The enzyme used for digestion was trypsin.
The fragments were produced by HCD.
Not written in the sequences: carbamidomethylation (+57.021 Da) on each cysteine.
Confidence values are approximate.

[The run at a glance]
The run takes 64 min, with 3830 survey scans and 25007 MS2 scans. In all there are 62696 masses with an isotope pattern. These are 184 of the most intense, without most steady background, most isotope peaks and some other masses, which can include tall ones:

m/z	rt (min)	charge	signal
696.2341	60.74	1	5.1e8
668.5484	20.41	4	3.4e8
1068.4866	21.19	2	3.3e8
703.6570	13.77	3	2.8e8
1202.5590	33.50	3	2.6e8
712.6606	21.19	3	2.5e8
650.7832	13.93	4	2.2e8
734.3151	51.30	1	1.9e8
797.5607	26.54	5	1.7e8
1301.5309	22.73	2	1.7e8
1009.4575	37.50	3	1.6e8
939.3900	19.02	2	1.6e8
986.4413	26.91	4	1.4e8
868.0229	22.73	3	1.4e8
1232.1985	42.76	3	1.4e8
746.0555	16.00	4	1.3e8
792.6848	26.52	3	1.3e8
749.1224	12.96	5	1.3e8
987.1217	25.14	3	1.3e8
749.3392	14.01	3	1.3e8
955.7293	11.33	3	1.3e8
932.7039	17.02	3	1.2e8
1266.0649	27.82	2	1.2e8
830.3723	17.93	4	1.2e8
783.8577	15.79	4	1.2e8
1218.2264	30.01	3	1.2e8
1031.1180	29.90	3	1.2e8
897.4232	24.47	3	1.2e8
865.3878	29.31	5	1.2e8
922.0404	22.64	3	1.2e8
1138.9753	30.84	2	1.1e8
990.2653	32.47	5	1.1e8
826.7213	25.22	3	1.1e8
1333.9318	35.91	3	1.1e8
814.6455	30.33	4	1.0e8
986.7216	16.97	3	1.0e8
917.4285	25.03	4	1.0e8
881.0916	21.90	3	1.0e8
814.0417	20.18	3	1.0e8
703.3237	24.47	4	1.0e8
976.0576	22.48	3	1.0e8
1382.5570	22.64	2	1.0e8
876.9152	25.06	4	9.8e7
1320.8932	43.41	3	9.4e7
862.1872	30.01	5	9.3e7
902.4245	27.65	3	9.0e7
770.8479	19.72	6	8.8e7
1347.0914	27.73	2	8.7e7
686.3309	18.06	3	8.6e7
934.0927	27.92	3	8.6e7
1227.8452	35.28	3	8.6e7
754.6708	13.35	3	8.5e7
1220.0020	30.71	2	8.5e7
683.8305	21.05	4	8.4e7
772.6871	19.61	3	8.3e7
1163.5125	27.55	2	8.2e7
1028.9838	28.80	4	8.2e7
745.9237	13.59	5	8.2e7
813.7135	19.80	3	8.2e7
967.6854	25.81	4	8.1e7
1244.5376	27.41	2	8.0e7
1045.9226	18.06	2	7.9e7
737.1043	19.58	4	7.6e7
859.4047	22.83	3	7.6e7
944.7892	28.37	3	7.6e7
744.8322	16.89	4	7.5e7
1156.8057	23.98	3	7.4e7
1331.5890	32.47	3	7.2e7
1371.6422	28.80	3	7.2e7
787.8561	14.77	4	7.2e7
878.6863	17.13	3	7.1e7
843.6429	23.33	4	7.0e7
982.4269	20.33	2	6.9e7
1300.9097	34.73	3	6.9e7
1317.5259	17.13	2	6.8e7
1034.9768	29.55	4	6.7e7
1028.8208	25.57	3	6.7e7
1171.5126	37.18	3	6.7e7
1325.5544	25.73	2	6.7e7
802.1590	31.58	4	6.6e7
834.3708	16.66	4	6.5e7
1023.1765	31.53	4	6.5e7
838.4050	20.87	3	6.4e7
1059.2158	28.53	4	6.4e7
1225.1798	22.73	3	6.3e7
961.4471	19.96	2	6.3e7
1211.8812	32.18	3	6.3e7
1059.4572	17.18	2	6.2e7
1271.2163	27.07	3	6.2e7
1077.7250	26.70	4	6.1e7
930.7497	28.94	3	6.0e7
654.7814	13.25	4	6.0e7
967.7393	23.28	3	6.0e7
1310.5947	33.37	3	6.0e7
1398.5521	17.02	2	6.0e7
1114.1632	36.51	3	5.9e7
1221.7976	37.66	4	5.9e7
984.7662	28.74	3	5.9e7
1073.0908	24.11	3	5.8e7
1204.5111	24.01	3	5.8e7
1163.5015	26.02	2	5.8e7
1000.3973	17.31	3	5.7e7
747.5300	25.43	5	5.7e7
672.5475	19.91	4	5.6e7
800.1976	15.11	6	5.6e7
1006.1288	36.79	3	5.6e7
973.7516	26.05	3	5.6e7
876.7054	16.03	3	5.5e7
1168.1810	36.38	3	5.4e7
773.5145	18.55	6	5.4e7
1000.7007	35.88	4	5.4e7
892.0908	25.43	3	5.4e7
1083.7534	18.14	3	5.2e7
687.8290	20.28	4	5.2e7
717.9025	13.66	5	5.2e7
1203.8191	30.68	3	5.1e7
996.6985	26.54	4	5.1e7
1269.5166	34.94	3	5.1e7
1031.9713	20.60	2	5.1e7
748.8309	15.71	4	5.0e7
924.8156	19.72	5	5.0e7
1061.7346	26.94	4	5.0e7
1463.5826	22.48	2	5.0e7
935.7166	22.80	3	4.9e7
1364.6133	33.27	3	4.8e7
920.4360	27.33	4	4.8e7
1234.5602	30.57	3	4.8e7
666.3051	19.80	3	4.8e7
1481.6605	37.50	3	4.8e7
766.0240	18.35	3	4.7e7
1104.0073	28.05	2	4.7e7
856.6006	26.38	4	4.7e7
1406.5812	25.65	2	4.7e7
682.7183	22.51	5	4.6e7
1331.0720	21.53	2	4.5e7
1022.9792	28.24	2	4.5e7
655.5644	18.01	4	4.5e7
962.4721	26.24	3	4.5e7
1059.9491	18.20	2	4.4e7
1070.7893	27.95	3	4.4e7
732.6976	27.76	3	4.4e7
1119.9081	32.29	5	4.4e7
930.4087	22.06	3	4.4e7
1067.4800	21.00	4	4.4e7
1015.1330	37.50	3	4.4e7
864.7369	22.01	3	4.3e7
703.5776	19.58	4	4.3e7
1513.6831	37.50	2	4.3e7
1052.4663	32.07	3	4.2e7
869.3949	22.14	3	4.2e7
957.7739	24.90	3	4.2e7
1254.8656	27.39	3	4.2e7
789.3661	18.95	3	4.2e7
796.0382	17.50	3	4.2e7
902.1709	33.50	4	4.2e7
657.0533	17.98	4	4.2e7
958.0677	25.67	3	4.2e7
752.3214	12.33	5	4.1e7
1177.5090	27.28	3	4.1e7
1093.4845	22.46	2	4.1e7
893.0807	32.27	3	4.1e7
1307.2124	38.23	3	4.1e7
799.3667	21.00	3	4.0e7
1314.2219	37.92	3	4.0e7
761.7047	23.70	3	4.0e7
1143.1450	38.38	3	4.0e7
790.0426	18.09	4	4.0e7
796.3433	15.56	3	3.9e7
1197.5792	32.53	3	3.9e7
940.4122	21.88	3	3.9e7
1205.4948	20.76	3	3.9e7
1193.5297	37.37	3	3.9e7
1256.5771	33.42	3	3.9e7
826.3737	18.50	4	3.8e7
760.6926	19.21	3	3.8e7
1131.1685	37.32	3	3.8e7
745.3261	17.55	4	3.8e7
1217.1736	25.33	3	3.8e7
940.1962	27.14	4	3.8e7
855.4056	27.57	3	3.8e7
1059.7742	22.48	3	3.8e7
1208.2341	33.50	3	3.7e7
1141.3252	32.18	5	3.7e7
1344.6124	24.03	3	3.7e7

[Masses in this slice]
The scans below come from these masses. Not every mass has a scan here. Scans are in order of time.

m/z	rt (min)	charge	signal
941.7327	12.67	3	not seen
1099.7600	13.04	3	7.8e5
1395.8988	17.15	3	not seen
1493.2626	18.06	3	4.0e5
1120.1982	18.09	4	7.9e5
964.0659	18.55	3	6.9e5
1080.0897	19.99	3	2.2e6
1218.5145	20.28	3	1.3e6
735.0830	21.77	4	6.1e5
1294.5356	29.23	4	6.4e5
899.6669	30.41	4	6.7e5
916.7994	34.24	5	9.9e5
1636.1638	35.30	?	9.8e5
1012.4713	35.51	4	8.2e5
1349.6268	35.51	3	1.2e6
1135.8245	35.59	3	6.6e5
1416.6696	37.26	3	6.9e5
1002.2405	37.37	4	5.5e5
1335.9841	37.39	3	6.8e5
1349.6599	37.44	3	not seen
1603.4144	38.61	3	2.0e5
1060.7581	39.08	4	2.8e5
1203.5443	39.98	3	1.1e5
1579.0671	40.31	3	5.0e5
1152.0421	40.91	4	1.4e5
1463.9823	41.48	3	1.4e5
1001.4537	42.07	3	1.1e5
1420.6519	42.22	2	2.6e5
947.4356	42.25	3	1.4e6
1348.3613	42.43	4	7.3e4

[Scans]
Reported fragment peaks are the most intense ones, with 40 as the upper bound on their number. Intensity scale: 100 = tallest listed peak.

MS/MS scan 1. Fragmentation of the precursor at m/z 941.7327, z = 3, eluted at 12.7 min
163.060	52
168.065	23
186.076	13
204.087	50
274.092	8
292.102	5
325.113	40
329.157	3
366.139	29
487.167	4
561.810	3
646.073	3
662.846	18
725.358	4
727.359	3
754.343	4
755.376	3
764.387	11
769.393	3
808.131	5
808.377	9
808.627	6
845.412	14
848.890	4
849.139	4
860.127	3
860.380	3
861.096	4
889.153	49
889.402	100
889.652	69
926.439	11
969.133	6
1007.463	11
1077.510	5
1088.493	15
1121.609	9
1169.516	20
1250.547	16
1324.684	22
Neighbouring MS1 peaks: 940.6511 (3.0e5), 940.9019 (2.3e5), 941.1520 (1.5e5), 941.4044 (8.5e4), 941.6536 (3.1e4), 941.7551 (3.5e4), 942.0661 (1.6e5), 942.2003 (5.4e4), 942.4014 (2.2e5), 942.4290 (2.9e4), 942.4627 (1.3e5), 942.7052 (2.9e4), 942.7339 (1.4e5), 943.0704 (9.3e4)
Peak annotations: no assignments
Candidate peptides: none found

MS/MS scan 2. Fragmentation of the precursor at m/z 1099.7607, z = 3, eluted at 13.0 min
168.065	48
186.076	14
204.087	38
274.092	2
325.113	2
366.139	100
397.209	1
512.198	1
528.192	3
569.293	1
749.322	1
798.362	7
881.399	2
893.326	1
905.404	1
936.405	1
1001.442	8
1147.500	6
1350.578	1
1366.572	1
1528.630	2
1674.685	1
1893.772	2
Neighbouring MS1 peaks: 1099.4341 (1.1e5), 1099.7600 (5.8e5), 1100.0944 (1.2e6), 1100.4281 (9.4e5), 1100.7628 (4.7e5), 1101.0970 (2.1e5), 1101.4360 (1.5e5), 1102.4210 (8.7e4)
Peak annotations: 397.209 is y3 +SYK, 569.293 is y5 +TA, 168.065 is HexNAc-2H2O, 186.076 is HexNAc-H2O, 204.087 is HexNAc, 366.139 is HexHexNAc, 512.198 is HexHexNAcFuc, 528.192 is Hex2HexNAc, 798.362 is Y0, 1001.442 is Y1, 1147.500 is Y1+Fuc, 1350.578 is Y2+Fuc, 1366.572 is Y3, 1528.630 is Y4
Candidate peptides:
1) N[Glycan:HexNAc6Hex7Fuc1]DTASYK (prob. 0.90)

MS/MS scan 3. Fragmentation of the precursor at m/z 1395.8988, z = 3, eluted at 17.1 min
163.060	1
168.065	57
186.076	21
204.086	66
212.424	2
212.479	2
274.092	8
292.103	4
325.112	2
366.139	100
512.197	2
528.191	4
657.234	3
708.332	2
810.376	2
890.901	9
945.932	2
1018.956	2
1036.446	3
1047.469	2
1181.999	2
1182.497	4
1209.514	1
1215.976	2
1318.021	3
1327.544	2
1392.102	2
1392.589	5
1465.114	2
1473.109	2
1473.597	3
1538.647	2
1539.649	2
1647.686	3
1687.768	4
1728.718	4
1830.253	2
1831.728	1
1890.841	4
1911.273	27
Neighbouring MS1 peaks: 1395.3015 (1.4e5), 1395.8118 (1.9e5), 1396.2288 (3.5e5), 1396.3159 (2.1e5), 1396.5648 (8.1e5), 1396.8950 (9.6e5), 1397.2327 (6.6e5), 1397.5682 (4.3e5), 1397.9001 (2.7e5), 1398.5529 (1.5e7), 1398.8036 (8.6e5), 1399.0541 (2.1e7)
Peak annotations: no assignments
Candidate peptides: no reliable match

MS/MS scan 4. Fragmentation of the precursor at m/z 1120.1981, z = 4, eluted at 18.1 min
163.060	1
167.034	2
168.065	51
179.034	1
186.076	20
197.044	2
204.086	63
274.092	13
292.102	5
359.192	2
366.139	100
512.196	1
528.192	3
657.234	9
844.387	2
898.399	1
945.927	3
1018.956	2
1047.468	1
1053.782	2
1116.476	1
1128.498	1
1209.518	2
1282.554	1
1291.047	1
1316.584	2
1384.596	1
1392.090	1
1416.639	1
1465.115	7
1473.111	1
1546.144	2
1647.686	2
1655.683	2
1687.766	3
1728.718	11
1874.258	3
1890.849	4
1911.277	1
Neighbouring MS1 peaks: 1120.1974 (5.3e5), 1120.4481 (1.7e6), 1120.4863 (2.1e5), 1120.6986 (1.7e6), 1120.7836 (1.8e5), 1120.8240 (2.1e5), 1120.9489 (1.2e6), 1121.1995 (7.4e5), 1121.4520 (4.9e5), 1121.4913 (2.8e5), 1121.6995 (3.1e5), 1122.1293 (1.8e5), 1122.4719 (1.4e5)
Peak annotations: 359.192 is y3 +PDK, 1116.476 is y10, 1316.584 is y12 +SI, 168.065 is HexNAc-2H2O, 186.076 is HexNAc-H2O, 204.086 is HexNAc, 274.092 is NeuAc-H2O, 292.102 is NeuAc, 366.139 is HexHexNAc, 512.196 is HexHexNAcFuc, 528.192 is Hex2HexNAc, 657.234 is HexHexNAcNeuAc, 844.387 is Y0 2+, 945.927 is Y1 2+, 1018.956 is Y1+Fuc 2+, 1047.468 is Y2 2+, 1128.498 is Y3 2+, 1209.518 is Y4 2+, 1687.766 is Y0, 1890.849 is Y1
Candidate peptides:
1) NASVSISHNSCTAPDK with an N-glycan of composition HexNAc6Hex7Fuc1NeuAc1 (+2789.999 Da) (unlocalised) (prob. 0.90)

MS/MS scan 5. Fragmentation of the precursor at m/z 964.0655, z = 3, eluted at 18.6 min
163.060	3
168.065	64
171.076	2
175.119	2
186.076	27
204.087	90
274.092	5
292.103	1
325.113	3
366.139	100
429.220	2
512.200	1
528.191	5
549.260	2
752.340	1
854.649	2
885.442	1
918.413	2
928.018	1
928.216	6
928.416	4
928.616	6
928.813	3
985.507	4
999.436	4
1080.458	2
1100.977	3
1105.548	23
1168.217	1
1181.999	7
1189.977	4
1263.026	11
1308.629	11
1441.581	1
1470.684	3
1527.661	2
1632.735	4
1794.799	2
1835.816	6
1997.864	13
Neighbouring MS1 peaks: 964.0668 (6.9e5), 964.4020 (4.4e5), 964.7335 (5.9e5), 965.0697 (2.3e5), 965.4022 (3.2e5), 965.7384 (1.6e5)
Peak annotations: no assignments
Candidate peptides: unassigned

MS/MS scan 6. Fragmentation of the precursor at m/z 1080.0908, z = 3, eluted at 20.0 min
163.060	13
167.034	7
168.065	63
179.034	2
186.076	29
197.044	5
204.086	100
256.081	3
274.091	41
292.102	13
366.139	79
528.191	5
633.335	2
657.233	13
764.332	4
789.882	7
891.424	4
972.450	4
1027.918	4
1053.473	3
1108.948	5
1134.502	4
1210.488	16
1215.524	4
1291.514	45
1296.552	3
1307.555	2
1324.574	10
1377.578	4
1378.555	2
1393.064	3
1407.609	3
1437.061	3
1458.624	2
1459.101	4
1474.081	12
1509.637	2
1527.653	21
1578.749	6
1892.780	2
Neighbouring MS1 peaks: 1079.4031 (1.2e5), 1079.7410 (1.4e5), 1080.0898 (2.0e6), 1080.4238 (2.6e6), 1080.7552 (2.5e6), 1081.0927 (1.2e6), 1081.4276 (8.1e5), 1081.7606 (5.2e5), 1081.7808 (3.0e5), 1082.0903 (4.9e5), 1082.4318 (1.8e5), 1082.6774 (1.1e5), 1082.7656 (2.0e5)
Peak annotations: no assignments
Candidate peptides: no confident match

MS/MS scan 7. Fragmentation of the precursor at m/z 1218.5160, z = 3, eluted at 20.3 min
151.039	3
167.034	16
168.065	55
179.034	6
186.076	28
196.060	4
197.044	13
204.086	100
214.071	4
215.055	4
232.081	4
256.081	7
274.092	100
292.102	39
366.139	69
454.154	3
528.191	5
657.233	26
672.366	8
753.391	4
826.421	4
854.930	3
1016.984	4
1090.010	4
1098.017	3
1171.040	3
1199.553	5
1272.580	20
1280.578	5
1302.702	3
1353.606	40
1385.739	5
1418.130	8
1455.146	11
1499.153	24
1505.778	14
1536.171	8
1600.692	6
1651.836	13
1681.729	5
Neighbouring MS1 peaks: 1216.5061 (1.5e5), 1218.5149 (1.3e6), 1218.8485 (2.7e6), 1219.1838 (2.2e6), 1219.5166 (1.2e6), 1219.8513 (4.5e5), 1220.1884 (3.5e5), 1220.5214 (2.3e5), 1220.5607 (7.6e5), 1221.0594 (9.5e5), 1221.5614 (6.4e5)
Peak annotations: no assignments
Candidate peptides: no confident match

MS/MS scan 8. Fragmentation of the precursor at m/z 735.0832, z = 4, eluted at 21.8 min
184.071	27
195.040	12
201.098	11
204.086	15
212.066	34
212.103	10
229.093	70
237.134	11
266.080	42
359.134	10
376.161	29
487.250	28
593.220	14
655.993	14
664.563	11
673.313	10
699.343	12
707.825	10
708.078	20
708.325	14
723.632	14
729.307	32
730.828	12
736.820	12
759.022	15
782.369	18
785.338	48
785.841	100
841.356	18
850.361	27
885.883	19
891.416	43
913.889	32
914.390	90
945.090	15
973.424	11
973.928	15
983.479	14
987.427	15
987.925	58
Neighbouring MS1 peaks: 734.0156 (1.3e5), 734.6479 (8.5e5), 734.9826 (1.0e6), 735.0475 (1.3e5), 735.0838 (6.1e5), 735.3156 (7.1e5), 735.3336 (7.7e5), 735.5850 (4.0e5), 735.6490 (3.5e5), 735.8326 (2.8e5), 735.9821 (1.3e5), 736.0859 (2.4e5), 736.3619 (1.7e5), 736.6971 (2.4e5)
Peak annotations: 266.080 is y2 +CS, 593.220 is y5 +PTE, 736.820 is b12 2+, 973.424 is b17 2+, 782.369 is b21 3+, 891.416 is b24 3+ +PTE, 850.361 is b15-H2O 2+, 730.828 is precursor-NH3 4+, 973.928 is b17 2+ 13C
Candidate peptides:
1) SHRSYSCQVTHEGSTVEKTVAPTECS (prob. 0.60)

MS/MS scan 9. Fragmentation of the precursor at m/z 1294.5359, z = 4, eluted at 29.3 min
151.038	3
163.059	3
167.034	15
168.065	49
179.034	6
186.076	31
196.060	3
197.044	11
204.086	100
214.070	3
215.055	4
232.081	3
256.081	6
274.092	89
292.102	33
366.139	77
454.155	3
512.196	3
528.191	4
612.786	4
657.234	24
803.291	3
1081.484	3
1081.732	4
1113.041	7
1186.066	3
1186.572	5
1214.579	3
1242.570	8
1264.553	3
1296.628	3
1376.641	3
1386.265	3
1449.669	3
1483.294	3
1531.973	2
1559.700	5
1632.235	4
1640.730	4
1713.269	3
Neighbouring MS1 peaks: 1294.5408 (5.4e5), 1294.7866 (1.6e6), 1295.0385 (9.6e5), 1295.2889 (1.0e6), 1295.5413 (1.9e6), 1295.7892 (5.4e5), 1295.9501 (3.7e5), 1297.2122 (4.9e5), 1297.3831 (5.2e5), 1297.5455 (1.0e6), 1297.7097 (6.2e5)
Peak annotations: no assignments
Candidate peptides: not identified

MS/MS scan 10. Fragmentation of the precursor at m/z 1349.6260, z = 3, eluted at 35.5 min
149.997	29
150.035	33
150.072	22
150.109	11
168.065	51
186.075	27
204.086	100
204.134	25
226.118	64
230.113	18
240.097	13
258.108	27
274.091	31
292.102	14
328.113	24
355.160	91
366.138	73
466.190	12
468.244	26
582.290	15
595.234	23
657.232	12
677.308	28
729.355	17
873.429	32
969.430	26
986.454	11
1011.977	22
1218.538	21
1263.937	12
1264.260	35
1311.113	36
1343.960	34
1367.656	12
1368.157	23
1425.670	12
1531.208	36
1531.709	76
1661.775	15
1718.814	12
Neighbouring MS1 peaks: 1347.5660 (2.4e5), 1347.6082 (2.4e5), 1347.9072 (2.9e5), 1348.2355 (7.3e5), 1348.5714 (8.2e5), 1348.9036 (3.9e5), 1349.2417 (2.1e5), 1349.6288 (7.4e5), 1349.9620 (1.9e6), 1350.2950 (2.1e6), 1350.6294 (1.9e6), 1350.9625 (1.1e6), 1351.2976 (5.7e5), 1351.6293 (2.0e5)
Peak annotations: 204.134 is y2 +GK, 677.308 is y6, 873.429 is y8 +PV, 1218.538 is y11 +GCQ, 1011.977 is y18 2+, 1311.113 is y25 2+, 1367.656 is y26 2+ +L, 1531.208 is y29 2+ +PDD, 1661.775 is y31 2+ +NF, 258.108 is b2 +QE, 355.160 is b3 +P, 986.454 is b8, 240.097 is b2-H2O, 466.190 is b4-NH3, 595.234 is b5-NH3, 969.430 is b8-NH3, 230.113 is a2, 226.118 is int(PQ), 328.113 is int(PDD), 468.244 is int(PQEI), 582.290 is int(PQEIN), 729.355 is int(PQEINF), 1368.157 is y26 2+ 13C, 1531.709 is y29 2+ 13C
Candidate peptides:
1) QEPQEINFPDDLPGSNTAAPVQETLHGCQPVTQEDGK (prob. 0.90)

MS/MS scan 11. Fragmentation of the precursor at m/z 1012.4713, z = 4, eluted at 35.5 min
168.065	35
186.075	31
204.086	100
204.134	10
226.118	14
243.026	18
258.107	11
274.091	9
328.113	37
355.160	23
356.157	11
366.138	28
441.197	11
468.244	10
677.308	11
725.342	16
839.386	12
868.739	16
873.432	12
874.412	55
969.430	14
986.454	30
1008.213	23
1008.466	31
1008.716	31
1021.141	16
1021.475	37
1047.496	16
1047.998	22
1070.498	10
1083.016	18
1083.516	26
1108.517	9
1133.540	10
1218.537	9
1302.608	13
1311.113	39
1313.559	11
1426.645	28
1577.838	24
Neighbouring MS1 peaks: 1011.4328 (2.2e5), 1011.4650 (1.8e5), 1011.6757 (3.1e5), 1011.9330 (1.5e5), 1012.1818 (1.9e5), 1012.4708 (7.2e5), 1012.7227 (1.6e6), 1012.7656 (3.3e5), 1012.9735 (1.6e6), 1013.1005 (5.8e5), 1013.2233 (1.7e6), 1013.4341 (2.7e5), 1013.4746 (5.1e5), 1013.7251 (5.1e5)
The same neutral mass as scan 10, in a different charge state and at about the same time. The peaks in common include scan 10's b2, b3, b8, y2, y6, y8, y11 and y25 2+.
Peak annotations: 204.134 is y2 +GK, 677.308 is y6, 873.432 is y8 +PV, 1218.537 is y11 +GCQ, 1047.496 is y19 2+, 1083.016 is y20 2+ +A, 1133.540 is y21 2+ +T, 1311.113 is y25 2+, 874.412 is y25 3+, 1021.141 is y29 3+, 258.107 is b2 +QE, 355.160 is b3 +P, 725.342 is b6 +QEI, 839.386 is b7 +N, 986.454 is b8 +F, 1083.516 is b9 +P, 1313.559 is b11 +DD, 1426.645 is b12 +L, 1302.608 is y25-NH3 2+, 969.430 is b8-NH3, 1008.213 is precursor-NH3 4+, 226.118 is int(PQ), 328.113 is int(PDD), 356.157 is int(PGSN), 441.197 is int(PDDL), 468.244 is int(PQEI), 1008.466 is precursor-NH3 4+ 13C, 1008.716 is precursor-NH3 4+ 13C2, 1021.475 is y29 3+ 13C, 1047.998 is y19 2+ 13C
Candidate peptides:
1) QEPQEINFPDDLPGSNTAAPVQETLHGCQPVTQEDGK (prob. 0.90)

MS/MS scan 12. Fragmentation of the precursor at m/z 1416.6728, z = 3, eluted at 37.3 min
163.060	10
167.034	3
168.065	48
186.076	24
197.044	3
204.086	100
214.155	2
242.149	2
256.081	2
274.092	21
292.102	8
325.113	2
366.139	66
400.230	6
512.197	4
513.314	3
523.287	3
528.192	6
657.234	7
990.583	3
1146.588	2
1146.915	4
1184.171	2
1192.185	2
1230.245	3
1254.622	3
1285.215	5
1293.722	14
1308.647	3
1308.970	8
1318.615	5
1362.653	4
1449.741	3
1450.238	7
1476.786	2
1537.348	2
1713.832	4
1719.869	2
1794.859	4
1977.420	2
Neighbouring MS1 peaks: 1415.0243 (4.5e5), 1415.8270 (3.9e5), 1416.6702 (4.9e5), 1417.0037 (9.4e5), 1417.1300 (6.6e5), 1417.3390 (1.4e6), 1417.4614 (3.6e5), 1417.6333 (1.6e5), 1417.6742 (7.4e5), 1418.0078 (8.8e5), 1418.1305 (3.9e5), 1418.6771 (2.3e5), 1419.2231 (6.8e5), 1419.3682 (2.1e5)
Peak annotations: no assignments
Candidate peptides: unidentified

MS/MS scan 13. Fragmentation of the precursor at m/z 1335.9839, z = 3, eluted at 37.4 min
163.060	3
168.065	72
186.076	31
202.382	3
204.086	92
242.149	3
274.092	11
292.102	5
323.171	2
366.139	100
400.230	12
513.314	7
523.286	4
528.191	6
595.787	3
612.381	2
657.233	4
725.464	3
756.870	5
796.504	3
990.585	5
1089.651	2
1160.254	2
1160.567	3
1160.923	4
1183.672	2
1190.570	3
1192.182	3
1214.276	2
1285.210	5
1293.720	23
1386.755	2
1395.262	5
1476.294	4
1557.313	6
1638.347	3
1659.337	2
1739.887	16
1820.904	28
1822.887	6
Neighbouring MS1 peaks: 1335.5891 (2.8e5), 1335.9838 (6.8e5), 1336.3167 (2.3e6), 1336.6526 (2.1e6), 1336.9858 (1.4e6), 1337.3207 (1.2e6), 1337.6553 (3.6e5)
Peak annotations: 400.230 is y4, 513.314 is y5 +L, 612.381 is y6 +V, 725.464 is y7 +L, 796.504 is y8 +A, 990.585 is y10 +GH, 1089.651 is y11 +V, 242.149 is b2 +QL, 523.286 is b5-NH3, 168.065 is HexNAc-2H2O, 186.076 is HexNAc-H2O, 204.086 is HexNAc, 366.139 is HexHexNAc, 528.191 is Hex2HexNAc, 1192.182 is Y0 2+, 1293.720 is Y1 2+, 1395.262 is Y2 2+, 1476.294 is Y3 2+, 1557.313 is Y4 2+, 1638.347 is Y5 2+
Candidate peptides:
1) QLINALQINNTAVGHALVLPAGR plus an N-glycan near 1623 Da; its composition is open (prob. 0.90)

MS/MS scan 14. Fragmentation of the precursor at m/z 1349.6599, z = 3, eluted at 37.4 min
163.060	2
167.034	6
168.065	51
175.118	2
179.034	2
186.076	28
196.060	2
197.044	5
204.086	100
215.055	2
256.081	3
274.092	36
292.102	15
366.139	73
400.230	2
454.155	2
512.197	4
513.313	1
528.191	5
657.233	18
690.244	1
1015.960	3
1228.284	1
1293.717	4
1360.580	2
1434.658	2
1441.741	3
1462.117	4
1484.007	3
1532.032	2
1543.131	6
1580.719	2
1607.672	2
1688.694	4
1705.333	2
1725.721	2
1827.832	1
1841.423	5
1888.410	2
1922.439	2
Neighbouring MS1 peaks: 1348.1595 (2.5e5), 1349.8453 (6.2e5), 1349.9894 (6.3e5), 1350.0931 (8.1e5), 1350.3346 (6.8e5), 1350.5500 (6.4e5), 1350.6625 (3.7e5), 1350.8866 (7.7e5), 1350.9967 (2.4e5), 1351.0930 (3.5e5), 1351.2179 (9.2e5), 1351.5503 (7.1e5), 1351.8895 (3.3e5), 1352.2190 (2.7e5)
Peak annotations: no assignments
Candidate peptides: unidentified

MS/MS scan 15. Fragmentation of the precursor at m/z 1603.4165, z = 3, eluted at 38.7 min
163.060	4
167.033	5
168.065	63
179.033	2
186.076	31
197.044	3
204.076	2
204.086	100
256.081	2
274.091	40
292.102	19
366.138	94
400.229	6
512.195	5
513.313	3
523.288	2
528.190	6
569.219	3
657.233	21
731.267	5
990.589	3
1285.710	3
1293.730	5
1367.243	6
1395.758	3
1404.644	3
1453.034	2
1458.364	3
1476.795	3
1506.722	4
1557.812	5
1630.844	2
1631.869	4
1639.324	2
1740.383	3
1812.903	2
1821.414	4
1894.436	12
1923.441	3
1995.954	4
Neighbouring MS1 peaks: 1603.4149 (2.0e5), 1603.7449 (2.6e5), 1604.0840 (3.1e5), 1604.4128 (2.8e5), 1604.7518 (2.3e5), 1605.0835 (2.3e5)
Peak annotations: no assignments
Candidate peptides: unassigned

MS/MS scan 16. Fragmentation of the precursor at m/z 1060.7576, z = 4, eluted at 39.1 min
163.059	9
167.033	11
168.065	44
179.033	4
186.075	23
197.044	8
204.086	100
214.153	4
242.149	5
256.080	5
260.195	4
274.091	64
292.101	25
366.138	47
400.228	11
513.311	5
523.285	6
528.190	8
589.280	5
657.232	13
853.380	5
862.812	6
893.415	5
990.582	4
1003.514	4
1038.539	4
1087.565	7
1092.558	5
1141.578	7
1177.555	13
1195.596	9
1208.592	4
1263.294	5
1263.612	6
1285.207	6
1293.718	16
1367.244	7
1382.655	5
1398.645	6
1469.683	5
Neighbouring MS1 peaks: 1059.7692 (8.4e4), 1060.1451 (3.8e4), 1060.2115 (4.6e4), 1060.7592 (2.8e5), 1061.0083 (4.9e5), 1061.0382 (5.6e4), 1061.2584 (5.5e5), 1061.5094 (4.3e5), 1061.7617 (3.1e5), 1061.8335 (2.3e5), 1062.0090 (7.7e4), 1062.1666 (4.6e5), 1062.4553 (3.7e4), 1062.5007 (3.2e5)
Peak annotations: no assignments
Candidate peptides: unidentified

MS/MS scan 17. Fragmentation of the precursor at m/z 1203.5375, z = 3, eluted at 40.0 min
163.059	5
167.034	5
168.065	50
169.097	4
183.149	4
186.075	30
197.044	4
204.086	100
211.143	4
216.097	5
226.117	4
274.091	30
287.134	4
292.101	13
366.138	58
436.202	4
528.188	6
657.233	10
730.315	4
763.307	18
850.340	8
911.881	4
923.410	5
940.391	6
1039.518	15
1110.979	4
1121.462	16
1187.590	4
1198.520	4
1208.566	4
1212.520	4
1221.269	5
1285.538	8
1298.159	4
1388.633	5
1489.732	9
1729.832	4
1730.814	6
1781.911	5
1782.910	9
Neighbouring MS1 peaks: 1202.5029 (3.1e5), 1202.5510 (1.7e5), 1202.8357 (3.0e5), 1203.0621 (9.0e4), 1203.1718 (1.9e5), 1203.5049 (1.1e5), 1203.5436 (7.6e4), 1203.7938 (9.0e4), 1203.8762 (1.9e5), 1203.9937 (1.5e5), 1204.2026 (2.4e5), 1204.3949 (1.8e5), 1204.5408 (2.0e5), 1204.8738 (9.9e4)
Peak annotations: 436.202 is y4, 763.307 is y7 +PDD, 850.340 is y8 +S, 1121.462 is y11 +PSS, 911.881 is y19 2+, 940.391 is y20 2+ +G, 1110.979 is y23 2+ +PLM, 1285.538 is y26 2+ +FSD, 216.097 is b2 +SQ, 287.134 is b3 +A, 730.315 is b7, 1039.518 is b10 +PLV, 1388.633 is b13 +FSD, 1729.832 is b16 +PLM, 226.117 is int(GPA)
Candidate peptides:
1) SQAPVCSPLVFSDPLMGPASASSSNPSSSPDDDSSK (prob. 0.90)

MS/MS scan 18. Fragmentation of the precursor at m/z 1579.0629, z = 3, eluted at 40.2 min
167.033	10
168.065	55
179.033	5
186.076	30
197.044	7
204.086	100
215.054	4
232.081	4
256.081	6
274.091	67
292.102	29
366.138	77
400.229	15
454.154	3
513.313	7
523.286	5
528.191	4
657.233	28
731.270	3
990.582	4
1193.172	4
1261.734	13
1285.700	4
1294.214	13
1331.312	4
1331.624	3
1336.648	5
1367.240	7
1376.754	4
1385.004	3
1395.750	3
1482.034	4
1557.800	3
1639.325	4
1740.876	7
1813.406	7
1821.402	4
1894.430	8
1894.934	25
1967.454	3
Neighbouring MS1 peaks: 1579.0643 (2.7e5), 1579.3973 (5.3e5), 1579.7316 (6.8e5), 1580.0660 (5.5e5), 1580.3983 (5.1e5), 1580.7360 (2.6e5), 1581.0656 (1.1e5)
Peak annotations: no assignments
Candidate peptides: not identified

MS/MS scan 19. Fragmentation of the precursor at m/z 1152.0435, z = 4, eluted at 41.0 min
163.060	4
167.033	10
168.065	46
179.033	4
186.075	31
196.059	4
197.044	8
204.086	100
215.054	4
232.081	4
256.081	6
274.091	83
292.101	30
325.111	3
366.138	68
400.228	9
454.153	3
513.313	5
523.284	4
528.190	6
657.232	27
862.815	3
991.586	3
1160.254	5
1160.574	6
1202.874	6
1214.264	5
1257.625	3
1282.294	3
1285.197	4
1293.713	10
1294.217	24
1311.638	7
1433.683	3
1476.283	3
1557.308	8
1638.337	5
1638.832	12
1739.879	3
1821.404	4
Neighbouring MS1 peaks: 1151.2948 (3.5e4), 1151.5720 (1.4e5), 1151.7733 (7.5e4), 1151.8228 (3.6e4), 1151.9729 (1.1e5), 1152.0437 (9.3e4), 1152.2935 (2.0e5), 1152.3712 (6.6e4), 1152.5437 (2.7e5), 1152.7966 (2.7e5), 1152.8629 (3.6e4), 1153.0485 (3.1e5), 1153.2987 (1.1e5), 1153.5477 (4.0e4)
Peak annotations: no assignments
Candidate peptides: none found

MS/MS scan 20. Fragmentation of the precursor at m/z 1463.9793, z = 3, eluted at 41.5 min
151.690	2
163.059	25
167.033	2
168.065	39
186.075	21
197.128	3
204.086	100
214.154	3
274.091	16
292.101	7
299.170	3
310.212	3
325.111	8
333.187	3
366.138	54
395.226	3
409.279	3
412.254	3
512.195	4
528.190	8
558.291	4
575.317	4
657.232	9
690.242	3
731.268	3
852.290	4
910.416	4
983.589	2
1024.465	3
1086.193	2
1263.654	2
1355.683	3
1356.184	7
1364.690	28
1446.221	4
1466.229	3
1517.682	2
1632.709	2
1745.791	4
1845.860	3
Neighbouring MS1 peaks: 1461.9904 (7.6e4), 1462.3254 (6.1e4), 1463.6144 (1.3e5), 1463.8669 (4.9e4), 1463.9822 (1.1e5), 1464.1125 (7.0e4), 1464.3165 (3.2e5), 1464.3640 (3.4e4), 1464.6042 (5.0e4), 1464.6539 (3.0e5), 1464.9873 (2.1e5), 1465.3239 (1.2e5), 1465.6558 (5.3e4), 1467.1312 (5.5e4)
Peak annotations: 333.187 is y3 +TGR, 299.170 is b3 +QIG, 412.254 is b4 +L, 575.317 is b5 +Y, 983.589 is b9, 395.226 is b4-NH3, 558.291 is b5-NH3, 214.154 is a2, 168.065 is HexNAc-2H2O, 186.075 is HexNAc-H2O, 204.086 is HexNAc, 366.138 is HexHexNAc, 528.190 is Hex2HexNAc, 1364.690 is Y1 2+, 1466.229 is Y2 2+, 197.128 is int(PV), 310.212 is int(PVL), 409.279 is int(PVLV)
Candidate peptides:
1) QIGLYPVLVIDSSGYVNPNYTGR carrying about 1865 Da of N-glycan of unsettled composition (prob. 0.90)

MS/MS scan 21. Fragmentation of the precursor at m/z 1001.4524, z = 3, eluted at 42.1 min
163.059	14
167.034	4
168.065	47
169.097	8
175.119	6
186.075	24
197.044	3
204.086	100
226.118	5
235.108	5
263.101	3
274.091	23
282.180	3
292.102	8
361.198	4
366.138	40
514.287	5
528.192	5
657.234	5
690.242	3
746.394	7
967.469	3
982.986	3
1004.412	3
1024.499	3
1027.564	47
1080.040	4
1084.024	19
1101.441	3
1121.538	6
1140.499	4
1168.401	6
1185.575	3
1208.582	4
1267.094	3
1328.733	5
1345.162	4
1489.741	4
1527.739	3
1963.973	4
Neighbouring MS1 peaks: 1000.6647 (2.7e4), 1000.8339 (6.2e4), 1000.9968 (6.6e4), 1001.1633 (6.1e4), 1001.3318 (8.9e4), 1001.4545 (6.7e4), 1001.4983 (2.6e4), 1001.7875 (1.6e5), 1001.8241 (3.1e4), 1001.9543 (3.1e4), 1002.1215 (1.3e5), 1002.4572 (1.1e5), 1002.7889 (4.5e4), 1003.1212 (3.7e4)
Peak annotations: 175.119 is y1 +R, 361.198 is y2 +W, 746.394 is y6, 1027.564 is y9 +PAL, 514.287 is y9 2+, 1328.733 is y12 +STL, 263.101 is b2 +DF, 235.108 is a2, 168.065 is HexNAc-2H2O, 186.075 is HexNAc-H2O, 204.086 is HexNAc, 366.138 is HexHexNAc, 528.192 is Hex2HexNAc, 1084.024 is Y1 2+, 1185.575 is Y2 2+, 1963.973 is Y0, 169.097 is int(PA), 282.180 is int(LPA)
Candidate peptides:
1) DFVNCSTLPALNLASWR carrying about 1038 Da of N-glycan of unsettled composition (prob. 0.90)

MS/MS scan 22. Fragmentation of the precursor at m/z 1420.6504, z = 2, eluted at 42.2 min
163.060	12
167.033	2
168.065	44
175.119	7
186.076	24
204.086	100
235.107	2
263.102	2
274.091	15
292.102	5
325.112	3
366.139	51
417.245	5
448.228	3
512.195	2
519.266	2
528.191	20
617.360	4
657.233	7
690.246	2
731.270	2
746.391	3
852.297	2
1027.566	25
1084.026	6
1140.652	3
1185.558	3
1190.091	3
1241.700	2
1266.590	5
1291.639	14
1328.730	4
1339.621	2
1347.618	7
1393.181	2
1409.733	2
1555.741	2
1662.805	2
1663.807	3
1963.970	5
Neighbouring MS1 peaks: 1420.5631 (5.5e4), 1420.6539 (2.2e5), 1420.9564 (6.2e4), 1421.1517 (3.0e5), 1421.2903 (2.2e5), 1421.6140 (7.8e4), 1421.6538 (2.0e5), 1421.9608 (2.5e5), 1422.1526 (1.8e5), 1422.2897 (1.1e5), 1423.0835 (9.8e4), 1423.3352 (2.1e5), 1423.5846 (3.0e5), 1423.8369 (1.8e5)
Peak annotations: 175.119 is y1 +R, 448.228 is y3 +SW, 519.266 is y4 +A, 746.391 is y6 +NL, 1027.566 is y9 +PAL, 1140.652 is y10 +L, 1241.700 is y11 +T, 1328.730 is y12 +S, 263.102 is b2 +DF, 235.107 is a2, 168.065 is HexNAc-2H2O, 186.076 is HexNAc-H2O, 204.086 is HexNAc, 366.139 is HexHexNAc, 512.195 is HexHexNAcFuc, 528.191 is Hex2HexNAc, 1084.026 is Y1 2+, 1185.558 is Y2 2+, 1266.590 is Y3 2+, 1347.618 is Y4 2+, 1963.970 is Y0
Candidate peptides:
1) DFVNCSTLPALNLASWR with an N-glycan of about 876 Da, composition not settled (prob. 0.90)

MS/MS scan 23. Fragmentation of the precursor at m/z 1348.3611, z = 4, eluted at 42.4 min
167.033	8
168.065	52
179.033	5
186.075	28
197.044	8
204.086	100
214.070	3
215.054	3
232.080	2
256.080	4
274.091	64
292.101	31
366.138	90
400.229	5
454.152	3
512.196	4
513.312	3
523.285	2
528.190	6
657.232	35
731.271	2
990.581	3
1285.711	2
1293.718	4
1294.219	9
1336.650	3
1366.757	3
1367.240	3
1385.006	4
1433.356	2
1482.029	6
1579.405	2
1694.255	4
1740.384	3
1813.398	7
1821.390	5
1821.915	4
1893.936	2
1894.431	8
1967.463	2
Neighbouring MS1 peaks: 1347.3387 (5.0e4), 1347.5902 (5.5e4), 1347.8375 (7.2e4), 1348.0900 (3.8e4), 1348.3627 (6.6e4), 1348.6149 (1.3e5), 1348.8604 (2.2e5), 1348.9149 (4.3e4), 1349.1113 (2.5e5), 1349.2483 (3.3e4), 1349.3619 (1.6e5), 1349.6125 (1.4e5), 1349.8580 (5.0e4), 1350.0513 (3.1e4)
Peak annotations: no assignments
Candidate peptides: unknown

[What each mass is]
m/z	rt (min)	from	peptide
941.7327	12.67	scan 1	unassigned
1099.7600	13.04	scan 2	N[Glycan:HexNAc6Hex7Fuc1]DTASYK
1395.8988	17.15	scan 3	unassigned
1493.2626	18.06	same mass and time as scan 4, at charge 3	NASVSISHNSCTAPDK + an N-glycan of composition HexNAc6Hex7Fuc1NeuAc1 (+2789.999 Da) (site open)
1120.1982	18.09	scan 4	NASVSISHNSCTAPDK and an N-glycan of composition HexNAc6Hex7Fuc1NeuAc1 (+2789.999 Da), position not fixed by the fragments
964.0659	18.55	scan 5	unassigned
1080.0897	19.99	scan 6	unassigned
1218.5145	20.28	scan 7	unassigned
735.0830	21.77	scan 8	SHRSYSCQVTHEGSTVEKTVAPTECS (uncertain)
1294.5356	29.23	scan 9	unassigned
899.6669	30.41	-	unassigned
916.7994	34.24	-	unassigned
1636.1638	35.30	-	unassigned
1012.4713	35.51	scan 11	QEPQEINFPDDLPGSNTAAPVQETLHGCQPVTQEDGK
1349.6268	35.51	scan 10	QEPQEINFPDDLPGSNTAAPVQETLHGCQPVTQEDGK
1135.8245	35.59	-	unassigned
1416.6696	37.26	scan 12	unassigned
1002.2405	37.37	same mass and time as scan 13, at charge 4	QLINALQINNTAVGHALVLPAGR, glycosylated (about 1623 Da of glycan, composition uncertain)
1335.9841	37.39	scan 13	QLINALQINNTAVGHALVLPAGR, glycosylated (about 1623 Da of glycan, composition uncertain)
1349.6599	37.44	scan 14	unassigned
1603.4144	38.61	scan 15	unassigned
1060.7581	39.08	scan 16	unassigned
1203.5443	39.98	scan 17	SQAPVCSPLVFSDPLMGPASASSSNPSSSPDDDSSK
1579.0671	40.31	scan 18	unassigned
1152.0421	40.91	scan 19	unassigned
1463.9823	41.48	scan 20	QIGLYPVLVIDSSGYVNPNYTGR with an N-glycan of about 1865 Da, composition not settled
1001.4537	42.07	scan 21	DFVNCSTLPALNLASWR, glycosylated (about 1038 Da of glycan, composition uncertain)
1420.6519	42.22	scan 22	DFVNCSTLPALNLASWR carrying about 876 Da of N-glycan of unsettled composition
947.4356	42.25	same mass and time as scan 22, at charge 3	DFVNCSTLPALNLASWR with an N-glycan of about 876 Da, composition not settled
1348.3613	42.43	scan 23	unassigned